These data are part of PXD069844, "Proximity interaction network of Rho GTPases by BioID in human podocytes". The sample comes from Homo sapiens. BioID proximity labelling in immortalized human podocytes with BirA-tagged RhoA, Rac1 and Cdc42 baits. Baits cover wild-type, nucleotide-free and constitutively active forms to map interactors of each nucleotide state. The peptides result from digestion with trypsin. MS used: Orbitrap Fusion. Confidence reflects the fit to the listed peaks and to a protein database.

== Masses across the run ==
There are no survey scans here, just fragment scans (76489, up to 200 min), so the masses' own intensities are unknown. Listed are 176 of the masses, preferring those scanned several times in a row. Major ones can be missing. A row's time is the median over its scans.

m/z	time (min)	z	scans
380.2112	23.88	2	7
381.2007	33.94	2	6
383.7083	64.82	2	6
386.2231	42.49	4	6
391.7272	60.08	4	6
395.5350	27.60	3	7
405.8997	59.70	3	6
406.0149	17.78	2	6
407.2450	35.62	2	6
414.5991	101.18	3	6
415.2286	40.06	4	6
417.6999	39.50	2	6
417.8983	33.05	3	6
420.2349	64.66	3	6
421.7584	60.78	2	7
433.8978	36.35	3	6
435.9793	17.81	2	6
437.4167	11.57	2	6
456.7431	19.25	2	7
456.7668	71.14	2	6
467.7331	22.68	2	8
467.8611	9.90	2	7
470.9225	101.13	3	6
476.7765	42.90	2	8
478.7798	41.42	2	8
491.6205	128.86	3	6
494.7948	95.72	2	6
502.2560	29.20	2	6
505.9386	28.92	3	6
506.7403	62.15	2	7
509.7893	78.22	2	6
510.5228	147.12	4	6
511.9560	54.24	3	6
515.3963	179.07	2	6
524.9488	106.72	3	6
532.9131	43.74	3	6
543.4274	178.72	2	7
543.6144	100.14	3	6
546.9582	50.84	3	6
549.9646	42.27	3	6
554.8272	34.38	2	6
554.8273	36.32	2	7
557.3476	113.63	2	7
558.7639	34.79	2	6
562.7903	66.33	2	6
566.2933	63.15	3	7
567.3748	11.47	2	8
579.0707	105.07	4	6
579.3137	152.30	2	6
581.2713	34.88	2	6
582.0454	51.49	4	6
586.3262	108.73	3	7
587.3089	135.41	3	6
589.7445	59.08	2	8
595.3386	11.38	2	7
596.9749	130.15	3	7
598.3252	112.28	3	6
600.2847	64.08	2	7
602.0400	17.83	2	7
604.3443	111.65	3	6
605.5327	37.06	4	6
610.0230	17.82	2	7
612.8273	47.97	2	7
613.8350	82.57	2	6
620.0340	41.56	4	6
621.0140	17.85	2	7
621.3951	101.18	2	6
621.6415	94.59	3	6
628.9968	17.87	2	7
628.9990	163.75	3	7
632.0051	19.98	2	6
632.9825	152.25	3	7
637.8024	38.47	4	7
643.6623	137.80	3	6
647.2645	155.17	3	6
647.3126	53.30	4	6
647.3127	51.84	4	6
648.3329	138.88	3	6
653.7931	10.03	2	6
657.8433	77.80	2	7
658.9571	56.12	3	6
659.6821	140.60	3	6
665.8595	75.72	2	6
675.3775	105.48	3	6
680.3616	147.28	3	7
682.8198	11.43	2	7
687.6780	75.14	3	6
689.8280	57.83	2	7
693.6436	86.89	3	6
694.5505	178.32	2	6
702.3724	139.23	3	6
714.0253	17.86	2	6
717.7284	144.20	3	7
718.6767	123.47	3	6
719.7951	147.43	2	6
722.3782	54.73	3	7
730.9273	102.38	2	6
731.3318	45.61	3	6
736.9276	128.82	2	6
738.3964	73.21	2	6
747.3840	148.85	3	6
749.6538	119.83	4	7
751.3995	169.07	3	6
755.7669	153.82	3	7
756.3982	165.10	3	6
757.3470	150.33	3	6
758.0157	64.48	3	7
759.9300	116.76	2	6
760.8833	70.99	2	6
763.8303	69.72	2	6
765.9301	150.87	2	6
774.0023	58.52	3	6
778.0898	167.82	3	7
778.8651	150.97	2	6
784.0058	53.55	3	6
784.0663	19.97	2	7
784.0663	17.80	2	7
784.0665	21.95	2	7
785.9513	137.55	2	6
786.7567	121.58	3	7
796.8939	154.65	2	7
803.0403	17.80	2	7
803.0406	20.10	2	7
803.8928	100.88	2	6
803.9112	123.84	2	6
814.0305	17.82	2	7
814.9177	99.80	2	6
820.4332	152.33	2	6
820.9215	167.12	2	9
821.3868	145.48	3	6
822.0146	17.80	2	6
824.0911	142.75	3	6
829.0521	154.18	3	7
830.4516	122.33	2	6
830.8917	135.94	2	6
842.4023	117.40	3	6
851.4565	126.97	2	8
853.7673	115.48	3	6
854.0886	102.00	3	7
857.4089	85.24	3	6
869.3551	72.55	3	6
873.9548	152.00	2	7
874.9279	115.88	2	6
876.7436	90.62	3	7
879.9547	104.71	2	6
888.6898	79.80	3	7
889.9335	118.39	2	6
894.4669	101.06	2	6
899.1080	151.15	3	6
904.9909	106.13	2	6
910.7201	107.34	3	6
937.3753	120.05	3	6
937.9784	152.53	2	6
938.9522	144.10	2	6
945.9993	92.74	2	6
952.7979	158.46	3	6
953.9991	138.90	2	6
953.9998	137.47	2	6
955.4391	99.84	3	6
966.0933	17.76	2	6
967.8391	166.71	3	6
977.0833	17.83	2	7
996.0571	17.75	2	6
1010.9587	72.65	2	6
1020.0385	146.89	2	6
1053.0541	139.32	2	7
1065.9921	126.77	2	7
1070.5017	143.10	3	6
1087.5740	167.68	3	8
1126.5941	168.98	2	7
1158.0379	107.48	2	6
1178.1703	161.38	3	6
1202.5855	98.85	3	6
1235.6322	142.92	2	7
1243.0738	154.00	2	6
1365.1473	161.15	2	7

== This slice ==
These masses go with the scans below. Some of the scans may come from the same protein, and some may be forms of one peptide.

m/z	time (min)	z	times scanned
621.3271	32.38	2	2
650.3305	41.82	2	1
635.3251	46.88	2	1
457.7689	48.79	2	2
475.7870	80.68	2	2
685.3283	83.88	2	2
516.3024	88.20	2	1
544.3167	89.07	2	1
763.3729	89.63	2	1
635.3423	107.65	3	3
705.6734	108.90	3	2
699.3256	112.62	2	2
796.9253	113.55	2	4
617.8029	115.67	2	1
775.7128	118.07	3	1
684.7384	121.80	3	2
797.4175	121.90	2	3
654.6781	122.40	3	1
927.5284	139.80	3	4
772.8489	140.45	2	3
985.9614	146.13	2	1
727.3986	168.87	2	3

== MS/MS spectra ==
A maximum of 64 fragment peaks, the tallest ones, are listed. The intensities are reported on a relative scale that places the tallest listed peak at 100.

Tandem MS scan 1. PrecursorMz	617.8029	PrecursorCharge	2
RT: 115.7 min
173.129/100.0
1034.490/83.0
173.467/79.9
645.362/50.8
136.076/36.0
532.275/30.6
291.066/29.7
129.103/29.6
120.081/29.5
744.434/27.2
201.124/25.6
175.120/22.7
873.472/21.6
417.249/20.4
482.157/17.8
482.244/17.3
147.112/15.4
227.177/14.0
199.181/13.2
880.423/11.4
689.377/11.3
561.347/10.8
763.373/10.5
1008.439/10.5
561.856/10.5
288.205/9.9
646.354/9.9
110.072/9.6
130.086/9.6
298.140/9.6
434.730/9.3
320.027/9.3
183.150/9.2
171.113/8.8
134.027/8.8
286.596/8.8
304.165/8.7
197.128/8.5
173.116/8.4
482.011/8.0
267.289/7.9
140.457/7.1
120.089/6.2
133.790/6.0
Peak annotations:
175.120,y1
304.165,y2
417.249,y3
532.275,y4
645.362,y5
744.434,y6
873.472,y7
1034.490,y8
201.124,b2
173.129,a2
291.066,int(C[Carboxymethyl]E)
Call: SIC[Carboxymethyl]EVLDLER (confidence 99%)
From: Protein DEK (DEK, P35659)

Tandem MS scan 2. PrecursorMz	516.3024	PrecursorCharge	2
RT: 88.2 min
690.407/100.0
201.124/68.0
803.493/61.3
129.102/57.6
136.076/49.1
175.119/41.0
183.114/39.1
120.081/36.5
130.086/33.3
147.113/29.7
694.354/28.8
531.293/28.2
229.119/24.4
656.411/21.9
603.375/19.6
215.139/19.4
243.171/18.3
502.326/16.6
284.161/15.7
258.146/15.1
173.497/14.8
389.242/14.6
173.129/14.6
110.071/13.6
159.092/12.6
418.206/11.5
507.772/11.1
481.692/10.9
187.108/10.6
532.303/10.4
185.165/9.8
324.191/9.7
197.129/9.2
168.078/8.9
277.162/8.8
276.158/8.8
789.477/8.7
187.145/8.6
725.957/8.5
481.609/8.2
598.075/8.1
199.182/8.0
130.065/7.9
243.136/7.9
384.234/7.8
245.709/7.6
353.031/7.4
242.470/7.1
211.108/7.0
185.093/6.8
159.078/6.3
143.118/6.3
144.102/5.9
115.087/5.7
Peak annotations:
147.113,y1
276.158,y2
389.242,y3
502.326,y4
603.375,y5
690.407,y6
803.493,y7
229.119,b2
129.102,y1-H2O
130.086,y1-NH3
258.146,y2-H2O
211.108,b2-H2O
324.191,b3-H2O
201.124,a2
Call: EVISTLLEK (confidence 99%)
From: Unconventional myosin-IXb (MYO9B, Q13459)

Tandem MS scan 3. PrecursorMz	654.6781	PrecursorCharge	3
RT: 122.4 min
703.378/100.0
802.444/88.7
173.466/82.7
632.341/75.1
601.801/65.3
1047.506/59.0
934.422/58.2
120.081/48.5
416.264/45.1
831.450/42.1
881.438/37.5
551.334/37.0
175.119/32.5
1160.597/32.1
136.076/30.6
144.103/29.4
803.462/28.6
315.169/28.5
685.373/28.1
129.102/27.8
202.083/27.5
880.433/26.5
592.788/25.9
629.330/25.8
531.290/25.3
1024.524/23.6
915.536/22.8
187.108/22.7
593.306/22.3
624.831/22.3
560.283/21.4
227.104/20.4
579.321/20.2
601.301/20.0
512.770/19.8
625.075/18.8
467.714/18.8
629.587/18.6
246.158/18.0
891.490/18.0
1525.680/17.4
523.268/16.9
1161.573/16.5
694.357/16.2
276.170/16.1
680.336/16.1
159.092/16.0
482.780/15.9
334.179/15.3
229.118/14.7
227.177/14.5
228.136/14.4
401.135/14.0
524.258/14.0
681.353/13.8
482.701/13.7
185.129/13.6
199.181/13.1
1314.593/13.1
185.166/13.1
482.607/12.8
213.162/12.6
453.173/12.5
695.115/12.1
Peak annotations:
175.119,y1
246.158,y2
416.264,y4
531.290,y5
632.341,y6
703.378,y7
802.444,y8
915.536,y9
334.179,b2
934.422,b7
467.714,b7²⁺
1047.506,b8
524.258,b8²⁺
1160.597,b9
685.373,y7-H2O
120.081,F immonium
Call: FK[Carboxymethyl]DEQIDILVATDVAAR (confidence 70%)
From: Probable ATP-dependent RNA helicase DDX27 (DDX27, Q96GQ7), if the peptide is right

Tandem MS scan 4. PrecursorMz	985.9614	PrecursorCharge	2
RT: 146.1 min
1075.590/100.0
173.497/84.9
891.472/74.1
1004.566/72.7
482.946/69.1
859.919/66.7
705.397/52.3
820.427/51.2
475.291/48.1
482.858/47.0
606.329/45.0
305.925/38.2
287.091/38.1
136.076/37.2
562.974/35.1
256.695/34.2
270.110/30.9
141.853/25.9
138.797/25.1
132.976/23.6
Peak annotations:
475.291,y4
606.329,y5
705.397,y6
820.427,y7
891.472,y8
1004.566,y9
1075.590,y10
270.110,b3-H2O
136.076,Y immonium
Call: EGTYDGSWALADVMSQLK (confidence 90%)
From: Probable ATP-dependent RNA helicase DDX27 (DDX27, Q96GQ7)

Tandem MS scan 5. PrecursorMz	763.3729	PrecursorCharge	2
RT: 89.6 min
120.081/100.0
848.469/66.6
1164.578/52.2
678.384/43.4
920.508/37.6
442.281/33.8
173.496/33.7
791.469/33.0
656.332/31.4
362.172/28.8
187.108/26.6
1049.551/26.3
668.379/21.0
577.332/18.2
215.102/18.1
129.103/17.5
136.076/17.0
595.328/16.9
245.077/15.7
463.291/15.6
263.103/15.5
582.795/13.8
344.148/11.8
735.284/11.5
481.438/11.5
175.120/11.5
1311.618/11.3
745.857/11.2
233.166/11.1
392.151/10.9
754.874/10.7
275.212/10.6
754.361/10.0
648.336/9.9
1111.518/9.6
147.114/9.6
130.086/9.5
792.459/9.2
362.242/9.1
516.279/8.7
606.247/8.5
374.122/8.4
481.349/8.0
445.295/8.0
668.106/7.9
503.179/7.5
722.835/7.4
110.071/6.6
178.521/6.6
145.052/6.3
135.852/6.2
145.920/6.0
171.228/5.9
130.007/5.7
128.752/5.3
Peak annotations:
147.114,y1
275.212,y2
362.242,y3
463.291,y4
577.332,y5
678.384,y6
791.469,y7
920.508,y8
1049.551,y9
1164.578,y10
582.795,y10²⁺
656.332,y11²⁺
215.102,b2
362.172,b3
606.247,b5
735.284,b6
129.103,y1-H2O
130.086,y1-NH3
516.279,y9-H2O²⁺
187.108,a2
754.361,prec-H2O²⁺
754.874,prec-NH3²⁺
245.077,int(DE)
263.103,int(FD)
374.122,int(DEE)
120.081,F immonium
Call: [Formyl]-SVFDEELTNTSKK (confidence 80%); alternatively S[Formyl]VFDEELTNTSKK (confidence 5%)
The fragments leave the site open.
From: Probable ATP-dependent RNA helicase DDX27 (DDX27, Q96GQ7)

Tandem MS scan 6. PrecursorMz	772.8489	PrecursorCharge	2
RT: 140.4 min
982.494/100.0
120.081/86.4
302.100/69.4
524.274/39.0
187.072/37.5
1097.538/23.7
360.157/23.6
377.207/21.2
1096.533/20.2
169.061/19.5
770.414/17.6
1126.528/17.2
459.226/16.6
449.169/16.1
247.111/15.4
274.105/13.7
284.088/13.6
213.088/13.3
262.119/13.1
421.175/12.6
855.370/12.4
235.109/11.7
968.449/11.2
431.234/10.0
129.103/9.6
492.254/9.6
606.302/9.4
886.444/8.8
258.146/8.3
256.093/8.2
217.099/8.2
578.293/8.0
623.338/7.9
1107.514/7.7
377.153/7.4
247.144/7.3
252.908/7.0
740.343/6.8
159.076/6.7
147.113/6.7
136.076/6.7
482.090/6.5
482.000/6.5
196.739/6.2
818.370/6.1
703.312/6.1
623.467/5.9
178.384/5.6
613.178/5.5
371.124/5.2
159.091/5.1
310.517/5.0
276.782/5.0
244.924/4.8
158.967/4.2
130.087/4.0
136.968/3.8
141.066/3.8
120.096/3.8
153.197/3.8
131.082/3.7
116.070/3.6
Peak annotations:
147.113,y1
377.207,y3
524.274,y4
623.338,y5
770.414,y6
982.494,y8
1096.533,y9
187.072,b2
302.100,b3
449.169,b4
129.103,y1-H2O
130.087,y1-NH3
258.146,y2-H2O
169.061,b2-H2O
284.088,b3-H2O
159.076,a2
274.105,a3
421.175,a4
213.088,int(PD)
247.144,int(FV)
262.119,int(FN)
360.157,int(PDF)
459.226,int(PDFV)
120.081,F immonium
1097.538,y9 M+1
Call: [Formyl]-SADFNPDFVFTEK (confidence 80%); alternatively S[Formyl]ADFNPDFVFTEK (confidence 5%)
The fragments leave the site open.
From: Probable ATP-dependent RNA helicase DDX27 (DDX27, Q96GQ7)

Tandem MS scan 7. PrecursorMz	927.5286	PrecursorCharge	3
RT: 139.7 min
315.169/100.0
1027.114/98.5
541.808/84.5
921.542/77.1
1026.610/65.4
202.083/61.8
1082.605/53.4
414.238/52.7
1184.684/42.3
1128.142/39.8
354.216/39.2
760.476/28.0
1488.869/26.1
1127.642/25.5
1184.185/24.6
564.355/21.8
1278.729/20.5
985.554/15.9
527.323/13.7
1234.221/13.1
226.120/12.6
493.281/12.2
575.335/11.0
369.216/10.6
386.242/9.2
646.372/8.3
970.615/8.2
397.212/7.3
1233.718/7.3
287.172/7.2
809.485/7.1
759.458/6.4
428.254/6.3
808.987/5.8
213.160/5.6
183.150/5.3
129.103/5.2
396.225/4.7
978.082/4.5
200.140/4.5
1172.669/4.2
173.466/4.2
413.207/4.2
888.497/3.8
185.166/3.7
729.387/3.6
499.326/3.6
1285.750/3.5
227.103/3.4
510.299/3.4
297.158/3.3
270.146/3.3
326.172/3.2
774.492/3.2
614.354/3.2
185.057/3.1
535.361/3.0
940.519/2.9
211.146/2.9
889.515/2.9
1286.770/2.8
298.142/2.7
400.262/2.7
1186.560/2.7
Peak annotations:
575.335,y5
646.372,y6
759.458,y7
888.497,y8
985.554,y9
493.281,y9²⁺
1082.605,y10
541.808,y10²⁺
1278.729,y12
1488.869,y14
808.987,y15²⁺
921.542,y18²⁺
978.082,y19²⁺
1026.610,y20²⁺
1127.642,y22²⁺
1184.185,y23²⁺
1233.718,y24²⁺
202.083,b2
315.169,b3
414.238,b4
527.323,b5
614.354,b6
729.387,b7
185.057,b2-NH3
297.158,b3-H2O
298.142,b3-NH3
396.225,b4-H2O
397.212,b4-NH3
510.299,b5-NH3
889.515,b18-H2O²⁺
287.172,a3
386.242,a4
499.326,a5
183.150,int(PI-CO)
185.166,int(LV-CO)
200.140,int(AK)
211.146,int(PI)
213.160,int(LV)
226.120,int(PGA)
227.103,int(PE)
326.172,int(DPI)
354.216,int(PGAK)
413.207,int(ISDP)
564.355,int(PIPGAK)
809.485,y15²⁺ M+1
1027.114,y20²⁺ M+1
1128.142,y22²⁺ M+1
1184.684,y23²⁺ M+1
1234.221,y24²⁺ M+1
Call: SNLVISDPIPGAKPLPVPPELAPFVGR (confidence 99%)
From: BAR/IMD domain-containing adapter protein 2 (BAIAP2, Q9UQB8)

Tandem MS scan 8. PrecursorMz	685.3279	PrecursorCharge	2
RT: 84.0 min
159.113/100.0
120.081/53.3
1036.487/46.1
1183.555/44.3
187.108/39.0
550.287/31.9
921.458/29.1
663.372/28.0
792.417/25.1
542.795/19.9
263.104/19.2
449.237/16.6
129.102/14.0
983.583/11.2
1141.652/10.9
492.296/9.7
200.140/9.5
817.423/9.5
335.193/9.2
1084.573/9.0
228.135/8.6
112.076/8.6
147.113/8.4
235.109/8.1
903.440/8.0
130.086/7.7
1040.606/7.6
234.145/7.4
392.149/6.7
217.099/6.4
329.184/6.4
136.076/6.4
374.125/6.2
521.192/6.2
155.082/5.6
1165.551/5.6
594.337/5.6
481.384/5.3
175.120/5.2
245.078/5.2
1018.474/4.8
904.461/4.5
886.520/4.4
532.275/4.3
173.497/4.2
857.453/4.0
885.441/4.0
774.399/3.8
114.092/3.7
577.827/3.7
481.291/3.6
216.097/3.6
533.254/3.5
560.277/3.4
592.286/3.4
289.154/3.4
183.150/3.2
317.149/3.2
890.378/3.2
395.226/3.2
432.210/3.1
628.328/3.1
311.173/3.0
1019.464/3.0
Peak annotations:
147.113,y1
234.145,y2
335.193,y3
449.237,y4
550.287,y5
663.372,y6
792.417,y7
921.458,y8
1036.487,y9
1183.555,y10
592.286,y10²⁺
187.108,b2
129.102,y1-H2O
130.086,y1-NH3
432.210,y4-NH3
532.275,y5-H2O
533.254,y5-NH3
774.399,y7-H2O
903.440,y8-H2O
1018.474,y9-H2O
1019.464,y9-NH3
1165.551,y10-H2O
159.113,a2
216.097,int(TN)
235.109,int(FD-CO)
245.078,int(DE)
263.104,int(FD)
311.173,int(LTN-H2O)
317.149,int(TNT)
329.184,int(LTN)
374.125,int(DEE)
392.149,int(FDE)
521.192,int(FDEE)
120.081,F immonium
Call: SVFDEELTNTSK (confidence 99%)
From: Probable ATP-dependent RNA helicase DDX27 (DDX27, Q96GQ7)

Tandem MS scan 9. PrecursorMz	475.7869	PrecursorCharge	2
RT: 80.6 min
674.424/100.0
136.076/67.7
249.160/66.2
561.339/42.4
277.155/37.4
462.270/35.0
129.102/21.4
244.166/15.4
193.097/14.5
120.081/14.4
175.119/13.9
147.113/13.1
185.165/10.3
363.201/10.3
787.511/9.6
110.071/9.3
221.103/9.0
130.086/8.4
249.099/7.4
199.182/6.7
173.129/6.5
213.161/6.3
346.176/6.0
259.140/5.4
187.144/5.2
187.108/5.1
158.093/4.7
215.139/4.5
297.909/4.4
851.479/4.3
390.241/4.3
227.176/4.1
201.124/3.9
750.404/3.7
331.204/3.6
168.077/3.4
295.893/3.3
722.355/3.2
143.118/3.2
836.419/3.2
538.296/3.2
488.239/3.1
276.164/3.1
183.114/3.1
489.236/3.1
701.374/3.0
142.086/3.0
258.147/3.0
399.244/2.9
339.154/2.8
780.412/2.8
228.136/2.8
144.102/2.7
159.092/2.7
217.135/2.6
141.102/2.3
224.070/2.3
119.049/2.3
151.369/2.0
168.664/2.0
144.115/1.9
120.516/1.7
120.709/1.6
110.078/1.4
Peak annotations:
175.119,y1
363.201,y3
462.270,y4
561.339,y5
674.424,y6
787.511,y7
277.155,b2
390.241,b3
158.093,y1-NH3
259.140,y2-NH3
346.176,y3-NH3
249.160,a2
185.165,int(LV-CO)
187.108,int(VS)
199.182,int(LL-CO)
213.161,int(LV)
227.176,int(LL)
136.076,Y immonium
Call: YLLVVSTR (confidence 99%)
From: Protein phosphatase Slingshot homolog 3 (SSH3, Q8TE77)

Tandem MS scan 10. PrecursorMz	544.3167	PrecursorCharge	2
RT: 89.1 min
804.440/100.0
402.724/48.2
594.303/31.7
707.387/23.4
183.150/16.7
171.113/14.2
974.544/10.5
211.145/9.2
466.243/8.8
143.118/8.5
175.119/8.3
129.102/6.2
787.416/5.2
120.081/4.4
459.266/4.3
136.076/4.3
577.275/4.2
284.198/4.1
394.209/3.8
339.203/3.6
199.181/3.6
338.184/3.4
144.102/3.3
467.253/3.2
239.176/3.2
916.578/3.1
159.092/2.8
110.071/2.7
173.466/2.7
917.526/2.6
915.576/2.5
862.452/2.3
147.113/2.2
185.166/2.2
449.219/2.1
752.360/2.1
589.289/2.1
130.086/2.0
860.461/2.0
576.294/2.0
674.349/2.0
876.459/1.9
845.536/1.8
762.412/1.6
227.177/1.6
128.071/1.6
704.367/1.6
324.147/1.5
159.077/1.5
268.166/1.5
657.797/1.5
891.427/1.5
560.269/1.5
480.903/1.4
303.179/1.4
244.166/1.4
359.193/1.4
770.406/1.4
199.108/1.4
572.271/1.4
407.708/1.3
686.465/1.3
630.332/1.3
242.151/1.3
Peak annotations:
175.119,y1
338.184,y2
466.243,y3
594.303,y4
707.387,y5
804.440,y6
402.724,y6²⁺
917.526,y7
459.266,y7²⁺
974.544,y8
171.113,b2
284.198,b3
449.219,y3-NH3
576.294,y4-H2O
577.275,y4-NH3
787.416,y6-NH3
394.209,y6-NH3²⁺
143.118,a2
183.150,int(LP-CO)
211.145,int(LP)
242.151,int(LQ)
268.166,int(GLP)
339.203,int(PLQ)
136.076,Y immonium
Call: LGLPLQQYR (confidence 99%)
From: Protein phosphatase Slingshot homolog 3 (SSH3, Q8TE77)

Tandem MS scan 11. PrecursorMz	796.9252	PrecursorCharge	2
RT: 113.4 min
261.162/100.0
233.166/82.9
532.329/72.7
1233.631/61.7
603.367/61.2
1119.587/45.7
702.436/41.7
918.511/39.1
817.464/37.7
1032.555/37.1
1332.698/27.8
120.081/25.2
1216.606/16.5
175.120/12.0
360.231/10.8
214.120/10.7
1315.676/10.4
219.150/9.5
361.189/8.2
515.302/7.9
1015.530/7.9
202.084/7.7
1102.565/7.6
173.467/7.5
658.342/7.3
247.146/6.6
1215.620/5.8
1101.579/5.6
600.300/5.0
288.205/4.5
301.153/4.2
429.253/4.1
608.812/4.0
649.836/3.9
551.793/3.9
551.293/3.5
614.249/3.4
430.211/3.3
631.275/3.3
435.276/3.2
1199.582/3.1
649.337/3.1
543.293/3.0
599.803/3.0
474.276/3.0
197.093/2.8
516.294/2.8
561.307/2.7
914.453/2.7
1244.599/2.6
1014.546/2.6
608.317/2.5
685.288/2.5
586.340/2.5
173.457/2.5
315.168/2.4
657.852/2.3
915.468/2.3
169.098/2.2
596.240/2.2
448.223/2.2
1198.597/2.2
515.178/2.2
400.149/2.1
Peak annotations:
175.120,y1
288.205,y2
435.276,y3
532.329,y4
603.367,y5
702.436,y6
817.464,y7
918.511,y8
1032.555,y9
1119.587,y10
1233.631,y11
1332.698,y12
261.162,b2
360.231,b3
474.276,b4
561.307,b5
515.302,y4-NH3
586.340,y5-NH3
1014.546,y9-H2O
1015.530,y9-NH3
1101.579,y10-H2O
1102.565,y10-NH3
551.293,y10-H2O²⁺
1215.620,y11-H2O
1216.606,y11-NH3
608.317,y11-H2O²⁺
608.812,y11-NH3²⁺
1315.676,y12-NH3
657.852,y12-H2O²⁺
658.342,y12-NH3²⁺
543.293,b5-H2O
233.166,a2
169.098,int(AP)
202.084,int(NS)
214.120,int(VN)
219.150,int(FV-CO)
247.146,int(FV)
301.153,int(VNS)
361.189,int(FVN)
429.253,int(APFL)
448.223,int(FVNS)
120.081,F immonium
551.793,y10-H2O²⁺ M+1
Call: IFVNSNTDVAPFLR (confidence 99%)
From: Probable ATP-dependent RNA helicase DDX27 (DDX27, Q96GQ7)

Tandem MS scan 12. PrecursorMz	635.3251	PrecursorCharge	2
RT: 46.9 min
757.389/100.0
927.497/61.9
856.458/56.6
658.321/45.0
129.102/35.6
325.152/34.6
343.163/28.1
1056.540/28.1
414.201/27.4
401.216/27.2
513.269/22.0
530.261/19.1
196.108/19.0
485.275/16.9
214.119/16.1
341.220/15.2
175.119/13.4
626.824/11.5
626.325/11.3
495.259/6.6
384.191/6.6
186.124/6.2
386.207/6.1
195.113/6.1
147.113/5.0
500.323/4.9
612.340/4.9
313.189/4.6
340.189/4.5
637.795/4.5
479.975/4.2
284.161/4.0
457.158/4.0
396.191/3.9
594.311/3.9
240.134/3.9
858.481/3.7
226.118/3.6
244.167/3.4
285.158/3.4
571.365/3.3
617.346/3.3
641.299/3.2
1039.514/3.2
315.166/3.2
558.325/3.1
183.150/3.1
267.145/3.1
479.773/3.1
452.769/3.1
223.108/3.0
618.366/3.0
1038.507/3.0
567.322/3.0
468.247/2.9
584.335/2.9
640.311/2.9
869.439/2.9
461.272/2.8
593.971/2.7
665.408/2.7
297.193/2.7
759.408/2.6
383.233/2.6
Peak annotations:
175.119,y1
401.216,y3
530.261,y4
658.321,y5
757.389,y6
856.458,y7
927.497,y8
1056.540,y9
214.119,b2
343.163,b3
414.201,b4
513.269,b5
612.340,b6
869.439,b8
384.191,y3-NH3
640.311,y5-H2O
641.299,y5-NH3
1039.514,y9-NH3
196.108,b2-H2O
325.152,b3-H2O
396.191,b4-H2O
495.259,b5-H2O
186.124,a2
315.166,a3
386.207,a4
485.275,a5
626.325,prec-H2O²⁺
626.824,prec-H2O²⁺ M+1
Call: [Formyl]-GKEAVVQEPER (confidence 80%); alternatively GK[Formyl]EAVVQEPER (confidence 5%)
The fragments leave the site open.
From: Probable ATP-dependent RNA helicase DDX27 (DDX27, Q96GQ7)

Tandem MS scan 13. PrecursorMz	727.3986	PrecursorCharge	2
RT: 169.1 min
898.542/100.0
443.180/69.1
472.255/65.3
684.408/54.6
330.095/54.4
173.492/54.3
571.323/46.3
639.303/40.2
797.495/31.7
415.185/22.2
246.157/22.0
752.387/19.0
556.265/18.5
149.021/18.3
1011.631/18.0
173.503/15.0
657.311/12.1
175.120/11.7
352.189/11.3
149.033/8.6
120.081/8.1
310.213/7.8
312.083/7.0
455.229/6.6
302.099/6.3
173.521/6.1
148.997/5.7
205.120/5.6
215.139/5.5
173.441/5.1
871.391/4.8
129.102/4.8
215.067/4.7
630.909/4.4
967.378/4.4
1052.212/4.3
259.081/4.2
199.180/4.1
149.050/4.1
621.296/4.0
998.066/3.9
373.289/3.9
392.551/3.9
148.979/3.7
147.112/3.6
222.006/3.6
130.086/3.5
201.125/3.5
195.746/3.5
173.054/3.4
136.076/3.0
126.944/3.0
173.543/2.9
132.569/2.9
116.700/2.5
Peak annotations:
175.120,y1
246.157,y2
472.255,y4
571.323,y5
684.408,y6
797.495,y7
898.542,y8
1011.631,y9
215.067,b2
330.095,b3
443.180,b4
556.265,b5
657.311,b6
455.229,y4-NH3
312.083,b3-H2O
639.303,b6-H2O
752.387,b7-H2O
302.099,a3
415.185,a4
215.139,int(IT)
310.213,int(LVP)
Call: [Formyl]-EGDLITLLVPEAR (confidence 90%)
From: BAR/IMD domain-containing adapter protein 2 (BAIAP2, Q9UQB8)

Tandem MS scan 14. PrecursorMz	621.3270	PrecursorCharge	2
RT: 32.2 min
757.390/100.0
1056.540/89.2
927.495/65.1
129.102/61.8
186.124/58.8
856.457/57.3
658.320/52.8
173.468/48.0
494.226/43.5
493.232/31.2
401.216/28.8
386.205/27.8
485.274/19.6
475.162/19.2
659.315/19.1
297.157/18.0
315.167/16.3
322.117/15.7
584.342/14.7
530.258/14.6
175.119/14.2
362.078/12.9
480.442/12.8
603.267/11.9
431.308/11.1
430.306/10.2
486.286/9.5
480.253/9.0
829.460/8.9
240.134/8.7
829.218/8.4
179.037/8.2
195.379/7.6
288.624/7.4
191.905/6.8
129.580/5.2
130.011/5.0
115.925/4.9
Peak annotations:
175.119,y1
401.216,y3
530.258,y4
658.320,y5
757.390,y6
856.457,y7
927.495,y8
1056.540,y9
186.124,b2
315.167,b3
386.205,b4
485.274,b5
584.342,b6
297.157,b3-H2O
Call: GKEAVVQEPER (confidence 99%)
From: Probable ATP-dependent RNA helicase DDX27 (DDX27, Q96GQ7)

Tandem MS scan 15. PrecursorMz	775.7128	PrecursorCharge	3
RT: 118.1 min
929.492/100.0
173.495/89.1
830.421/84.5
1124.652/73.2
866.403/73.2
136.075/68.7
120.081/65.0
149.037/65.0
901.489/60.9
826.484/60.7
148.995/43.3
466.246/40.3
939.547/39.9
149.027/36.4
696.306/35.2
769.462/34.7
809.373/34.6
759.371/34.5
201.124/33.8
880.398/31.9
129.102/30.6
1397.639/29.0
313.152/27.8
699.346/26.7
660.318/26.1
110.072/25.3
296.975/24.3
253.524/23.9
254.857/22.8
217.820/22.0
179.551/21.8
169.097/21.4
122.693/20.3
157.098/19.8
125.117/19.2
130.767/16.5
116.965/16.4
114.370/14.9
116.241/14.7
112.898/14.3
Peak annotations:
466.246,y4
696.306,y6
809.373,y7
866.403,y8
660.318,b5
759.371,b6
830.421,b7
929.492,b8
120.081,F immonium
136.075,Y immonium
Call: [Formyl]-QRPYSVAVPAFSQGLDDYGAR (confidence 35%)
From: BAR/IMD domain-containing adapter protein 2 (BAIAP2, Q9UQB8), if the peptide is right

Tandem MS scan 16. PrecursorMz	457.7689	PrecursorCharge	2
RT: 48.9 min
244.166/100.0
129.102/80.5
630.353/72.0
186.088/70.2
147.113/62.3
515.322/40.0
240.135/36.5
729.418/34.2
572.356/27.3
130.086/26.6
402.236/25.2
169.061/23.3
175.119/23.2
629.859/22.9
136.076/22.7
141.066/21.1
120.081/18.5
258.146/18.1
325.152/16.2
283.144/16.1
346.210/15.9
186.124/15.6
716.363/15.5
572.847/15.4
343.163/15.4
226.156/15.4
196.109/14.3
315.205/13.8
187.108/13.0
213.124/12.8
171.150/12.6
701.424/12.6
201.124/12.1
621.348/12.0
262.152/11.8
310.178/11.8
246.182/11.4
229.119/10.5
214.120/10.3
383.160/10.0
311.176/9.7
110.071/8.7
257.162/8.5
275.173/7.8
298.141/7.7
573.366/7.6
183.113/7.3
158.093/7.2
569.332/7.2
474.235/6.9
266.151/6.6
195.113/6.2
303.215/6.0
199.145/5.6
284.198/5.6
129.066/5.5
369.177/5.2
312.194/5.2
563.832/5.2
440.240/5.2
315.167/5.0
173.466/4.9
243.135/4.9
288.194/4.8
Peak annotations:
147.113,y1
275.173,y2
346.210,y3
701.424,y6
214.120,b2
343.163,b3
569.332,b5
129.102,y1-H2O
130.086,y1-NH3
257.162,y2-H2O
258.146,y2-NH3
196.109,b2-H2O
325.152,b3-H2O
186.124,a2
315.167,a3
Call: [Formyl]-GKELLAQK (confidence 85%)
From: BAR/IMD domain-containing adapter protein 2 (BAIAP2, Q9UQB8)

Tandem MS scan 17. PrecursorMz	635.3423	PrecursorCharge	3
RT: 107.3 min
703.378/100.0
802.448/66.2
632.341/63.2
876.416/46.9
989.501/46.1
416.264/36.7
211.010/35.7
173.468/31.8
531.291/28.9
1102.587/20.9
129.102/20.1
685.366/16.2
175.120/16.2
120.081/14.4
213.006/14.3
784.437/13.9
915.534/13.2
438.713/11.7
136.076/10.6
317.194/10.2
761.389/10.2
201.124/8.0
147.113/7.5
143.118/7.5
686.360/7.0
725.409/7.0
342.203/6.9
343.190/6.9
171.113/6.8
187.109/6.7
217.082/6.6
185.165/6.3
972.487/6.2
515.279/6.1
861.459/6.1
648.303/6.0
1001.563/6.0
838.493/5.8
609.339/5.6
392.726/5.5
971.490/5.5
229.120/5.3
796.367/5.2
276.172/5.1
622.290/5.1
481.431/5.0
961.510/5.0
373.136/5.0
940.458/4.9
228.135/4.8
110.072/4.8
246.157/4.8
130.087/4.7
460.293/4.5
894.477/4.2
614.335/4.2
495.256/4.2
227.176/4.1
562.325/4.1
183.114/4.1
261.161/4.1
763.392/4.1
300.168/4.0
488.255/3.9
Peak annotations:
175.120,y1
246.157,y2
317.194,y3
416.264,y4
531.291,y5
632.341,y6
703.378,y7
802.448,y8
915.534,y9
276.172,b2
648.303,b5
761.389,b6
876.416,b7
438.713,b7²⁺
989.501,b8
495.256,b8²⁺
1102.587,b9
300.168,y3-NH3
614.335,y6-H2O
685.366,y7-H2O
343.190,y7-H2O²⁺
784.437,y8-H2O
392.726,y8-H2O²⁺
971.490,b8-H2O
961.510,a8
143.118,int(VA-CO)
171.113,int(VA)
201.124,int(ID-CO)
217.082,int(TD)
227.176,int(IL)
229.120,int(ID)
342.203,int(IDI)
373.136,int(DEQ)
120.081,F immonium
972.487,b8-H2O M+1
Call: FKDEQIDILVATDVAAR (confidence 99%)
From: Probable ATP-dependent RNA helicase DDX27 (DDX27, Q96GQ7)

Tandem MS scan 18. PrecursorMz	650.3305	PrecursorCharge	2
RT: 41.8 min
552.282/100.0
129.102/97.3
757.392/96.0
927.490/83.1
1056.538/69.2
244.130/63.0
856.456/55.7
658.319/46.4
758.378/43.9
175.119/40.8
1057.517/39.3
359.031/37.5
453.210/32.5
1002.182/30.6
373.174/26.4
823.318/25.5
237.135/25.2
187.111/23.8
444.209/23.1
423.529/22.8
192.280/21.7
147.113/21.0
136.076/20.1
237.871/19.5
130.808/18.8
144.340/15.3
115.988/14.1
Relative to scan 14, this peptide measures about 58.01 Da heavier. Shared peaks include scan 14's y1, y5, y6, y7, y8 and y9. Moved by the same mass: that scan's b2 to 244.130, b3 to 373.174, b4 to 444.209.
Peak annotations:
175.119,y1
658.319,y5
757.392,y6
856.456,y7
927.490,y8
1056.538,y9
244.130,b2
373.174,b3
444.209,b4
Call: GK[Carboxymethyl]EAVVQEPER (confidence 75%)
From: Probable ATP-dependent RNA helicase DDX27 (DDX27, Q96GQ7), if the peptide is right

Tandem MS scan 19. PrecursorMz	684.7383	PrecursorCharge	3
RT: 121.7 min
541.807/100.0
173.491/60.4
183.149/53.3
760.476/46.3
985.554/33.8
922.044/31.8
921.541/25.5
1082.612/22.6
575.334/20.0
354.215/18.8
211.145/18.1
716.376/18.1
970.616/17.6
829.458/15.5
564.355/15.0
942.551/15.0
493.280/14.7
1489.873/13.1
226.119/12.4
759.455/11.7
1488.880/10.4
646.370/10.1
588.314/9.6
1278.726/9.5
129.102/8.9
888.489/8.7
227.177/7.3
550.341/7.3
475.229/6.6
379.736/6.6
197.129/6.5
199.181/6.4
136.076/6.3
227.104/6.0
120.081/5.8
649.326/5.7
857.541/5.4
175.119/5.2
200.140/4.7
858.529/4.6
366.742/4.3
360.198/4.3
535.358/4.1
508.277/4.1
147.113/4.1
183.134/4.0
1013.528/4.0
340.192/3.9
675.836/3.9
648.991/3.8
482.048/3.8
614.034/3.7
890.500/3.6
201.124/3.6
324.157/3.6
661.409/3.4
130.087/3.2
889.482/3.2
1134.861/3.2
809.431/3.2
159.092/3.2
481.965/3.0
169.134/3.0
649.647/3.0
Compared with scan 7, this peptide measures about 728.37 Da lighter. Recurring here: that scan's y8, y9, y9²⁺, y10, y10²⁺, y12, y14 and y18²⁺.
Peak annotations:
175.119,y1
575.334,y5
646.370,y6
759.455,y7
888.489,y8
985.554,y9
493.280,y9²⁺
1082.612,y10
541.807,y10²⁺
1278.726,y12
1488.880,y14
921.541,y18²⁺
211.145,b2
564.355,b6
661.409,b7
970.616,b10
183.149,a2
169.134,int(PV-CO)
197.129,int(PV)
200.140,int(AK)
226.119,int(PGA)
227.104,int(PE)
324.157,int(PPE)
354.215,int(PGAK)
508.277,int(PPELA)
120.081,F immonium
922.044,y18²⁺ M+1
1489.873,y14 M+1
Call: PIPGAKPLPVPPELAPFVGR (confidence 99%)
From: BAR/IMD domain-containing adapter protein 2 (BAIAP2, Q9UQB8)

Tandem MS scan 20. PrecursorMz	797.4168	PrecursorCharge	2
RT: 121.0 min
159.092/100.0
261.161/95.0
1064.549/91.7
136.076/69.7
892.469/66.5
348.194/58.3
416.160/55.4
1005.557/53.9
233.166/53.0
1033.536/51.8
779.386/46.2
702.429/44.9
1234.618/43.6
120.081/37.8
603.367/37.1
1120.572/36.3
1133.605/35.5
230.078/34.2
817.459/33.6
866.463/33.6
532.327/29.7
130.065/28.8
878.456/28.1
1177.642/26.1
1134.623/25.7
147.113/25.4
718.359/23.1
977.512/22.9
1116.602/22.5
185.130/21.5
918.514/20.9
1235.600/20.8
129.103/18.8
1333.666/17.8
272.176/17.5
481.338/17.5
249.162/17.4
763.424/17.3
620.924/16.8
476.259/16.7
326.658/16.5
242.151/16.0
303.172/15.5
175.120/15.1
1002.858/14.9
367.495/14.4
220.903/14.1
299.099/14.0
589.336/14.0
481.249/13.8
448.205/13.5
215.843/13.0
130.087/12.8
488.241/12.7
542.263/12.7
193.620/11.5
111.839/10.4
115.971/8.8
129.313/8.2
Against scan 11, this peptide measures about 0.98 Da heavier. Shared peaks include scan 11's b2, y1, y4, y5, y6, y7 and y8. Moved by the same mass: that scan's y9 to 1033.536, y10 to 1120.572, y11 to 1234.618, y12 to 1333.666.
Peak annotations:
175.120,y1
532.327,y4
603.367,y5
702.429,y6
817.459,y7
918.514,y8
1033.536,y9
1120.572,y10
1234.618,y11
1333.666,y12
261.161,b2
233.166,a2
120.081,F immonium
Call: IFVNSN[Deamidated]TDVAPFLR (confidence 99%)
From: Probable ATP-dependent RNA helicase DDX27 (DDX27, Q96GQ7)

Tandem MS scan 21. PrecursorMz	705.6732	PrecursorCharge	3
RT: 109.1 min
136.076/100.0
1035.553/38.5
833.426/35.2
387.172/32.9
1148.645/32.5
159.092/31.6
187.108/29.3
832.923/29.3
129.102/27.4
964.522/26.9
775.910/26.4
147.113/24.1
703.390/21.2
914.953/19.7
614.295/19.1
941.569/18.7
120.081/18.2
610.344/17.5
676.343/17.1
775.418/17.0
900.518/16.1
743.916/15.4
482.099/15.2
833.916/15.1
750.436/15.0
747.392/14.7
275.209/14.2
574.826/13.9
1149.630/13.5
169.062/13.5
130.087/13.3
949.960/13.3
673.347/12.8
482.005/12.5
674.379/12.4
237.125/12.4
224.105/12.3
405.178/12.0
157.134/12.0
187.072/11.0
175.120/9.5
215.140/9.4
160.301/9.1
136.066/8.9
Compared with scan 4, the neutral mass is about 144.09 Da heavier. Moved by the same mass: that scan's y5 to 750.436 (y6 here), y7 to 964.522 (y8 here), y8 to 1035.553 (y9 here), y9 to 1148.645 (y10 here).
Peak annotations:
147.113,y1
275.209,y2
750.436,y6
964.522,y8
1035.553,y9
1148.645,y10
574.826,y10²⁺
610.344,y11²⁺
703.390,y12²⁺
775.418,y14²⁺
832.923,y15²⁺
187.072,b2
129.102,y1-H2O
130.087,y1-NH3
900.518,y8-CH4SO
169.062,b2-H2O
136.076,Y immonium
159.092,W immonium
833.426,y15²⁺ M+1
Call: EGTYDGSWALADVM[Oxidation]SQLKK (confidence 99%)
From: Probable ATP-dependent RNA helicase DDX27 (DDX27, Q96GQ7)

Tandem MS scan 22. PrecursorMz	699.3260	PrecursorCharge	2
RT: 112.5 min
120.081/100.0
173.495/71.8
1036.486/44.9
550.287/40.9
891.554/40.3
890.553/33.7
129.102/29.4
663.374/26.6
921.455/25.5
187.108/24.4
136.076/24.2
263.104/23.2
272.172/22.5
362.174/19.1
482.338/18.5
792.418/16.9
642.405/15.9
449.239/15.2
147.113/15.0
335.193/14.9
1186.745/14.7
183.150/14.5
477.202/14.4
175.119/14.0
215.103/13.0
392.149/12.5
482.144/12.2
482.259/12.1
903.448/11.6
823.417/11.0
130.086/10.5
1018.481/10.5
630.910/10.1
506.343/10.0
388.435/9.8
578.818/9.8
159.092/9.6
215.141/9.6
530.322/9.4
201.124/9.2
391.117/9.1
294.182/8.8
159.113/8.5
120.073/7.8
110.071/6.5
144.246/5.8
Compared with scan 8, this peptide measures about 28.00 Da heavier. Shared peaks include scan 8's y1, y3, y4, y5, y6, y7, y8 and y9. Moved by the same mass: that scan's b2 to 215.103.
Peak annotations:
147.113,y1
335.193,y3
449.239,y4
550.287,y5
663.374,y6
792.418,y7
921.455,y8
1036.486,y9
215.103,b2
362.174,b3
477.202,b4
129.102,y1-H2O
130.086,y1-NH3
903.448,y8-H2O
1018.481,y9-H2O
187.108,a2
215.141,int(LT)
263.104,int(FD)
392.149,int(FDE)
120.081,F immonium
Call: [Formyl]-SVFDEELTNTSK (confidence 85%)
From: Probable ATP-dependent RNA helicase DDX27 (DDX27, Q96GQ7)

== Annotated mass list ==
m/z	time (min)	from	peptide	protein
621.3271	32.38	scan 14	GKEAVVQEPER	DDX27
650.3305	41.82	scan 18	GK[Carboxymethyl]EAVVQEPER (uncertain)	DDX27, if the peptide is right
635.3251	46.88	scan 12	[Formyl]-GKEAVVQEPER (site uncertain)	DDX27
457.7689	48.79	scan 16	[Formyl]-GKELLAQK	BAIAP2
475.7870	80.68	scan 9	YLLVVSTR	SSH3
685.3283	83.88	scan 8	SVFDEELTNTSK	DDX27
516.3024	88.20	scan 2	EVISTLLEK	MYO9B
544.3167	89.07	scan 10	LGLPLQQYR	SSH3
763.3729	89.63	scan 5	[Formyl]-SVFDEELTNTSKK (site uncertain)	DDX27
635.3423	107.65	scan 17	FKDEQIDILVATDVAAR	DDX27
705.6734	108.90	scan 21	EGTYDGSWALADVM[Oxidation]SQLKK	DDX27
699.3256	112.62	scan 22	[Formyl]-SVFDEELTNTSK	DDX27
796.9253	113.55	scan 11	IFVNSNTDVAPFLR	DDX27
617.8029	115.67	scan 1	SIC[Carboxymethyl]EVLDLER	DEK
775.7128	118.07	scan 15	[Formyl]-QRPYSVAVPAFSQGLDDYGAR (only a guess)	BAIAP2, if the peptide is right
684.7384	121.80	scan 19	PIPGAKPLPVPPELAPFVGR	BAIAP2
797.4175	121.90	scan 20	IFVNSN[Deamidated]TDVAPFLR	DDX27
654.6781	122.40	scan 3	FK[Carboxymethyl]DEQIDILVATDVAAR (uncertain)	DDX27, if the peptide is right
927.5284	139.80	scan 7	SNLVISDPIPGAKPLPVPPELAPFVGR	BAIAP2
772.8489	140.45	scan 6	[Formyl]-SADFNPDFVFTEK (site uncertain)	DDX27
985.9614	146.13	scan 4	EGTYDGSWALADVMSQLK	DDX27
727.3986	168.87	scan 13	[Formyl]-EGDLITLLVPEAR	BAIAP2

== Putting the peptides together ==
- Scans 4, 5, 6, 8, 11, 12, 14, 17, 20, 21 and 22: 8 peptides of Probable ATP-dependent RNA helicase DDX27 (DDX27, Q96GQ7). These scans cover residues 48-79, 392-405, 478-494, 609-619 and 715-727 of its 765 residues. Scans 3 and 18 may belong here too.
- Scans 7, 13, 16 and 19: 4 peptides of BAR/IMD domain-containing adapter protein 2 (BAIAP2, Q9UQB8). These scans cover residues 215-222, 263-289 and 398-410 of its 552 residues. Scan 15 may belong here too.
- Scans 9 and 10: 2 peptides of Protein phosphatase Slingshot homolog 3 (SSH3, Q8TE77). These scans cover residues 127-134 and 304-312 of its 659 residues.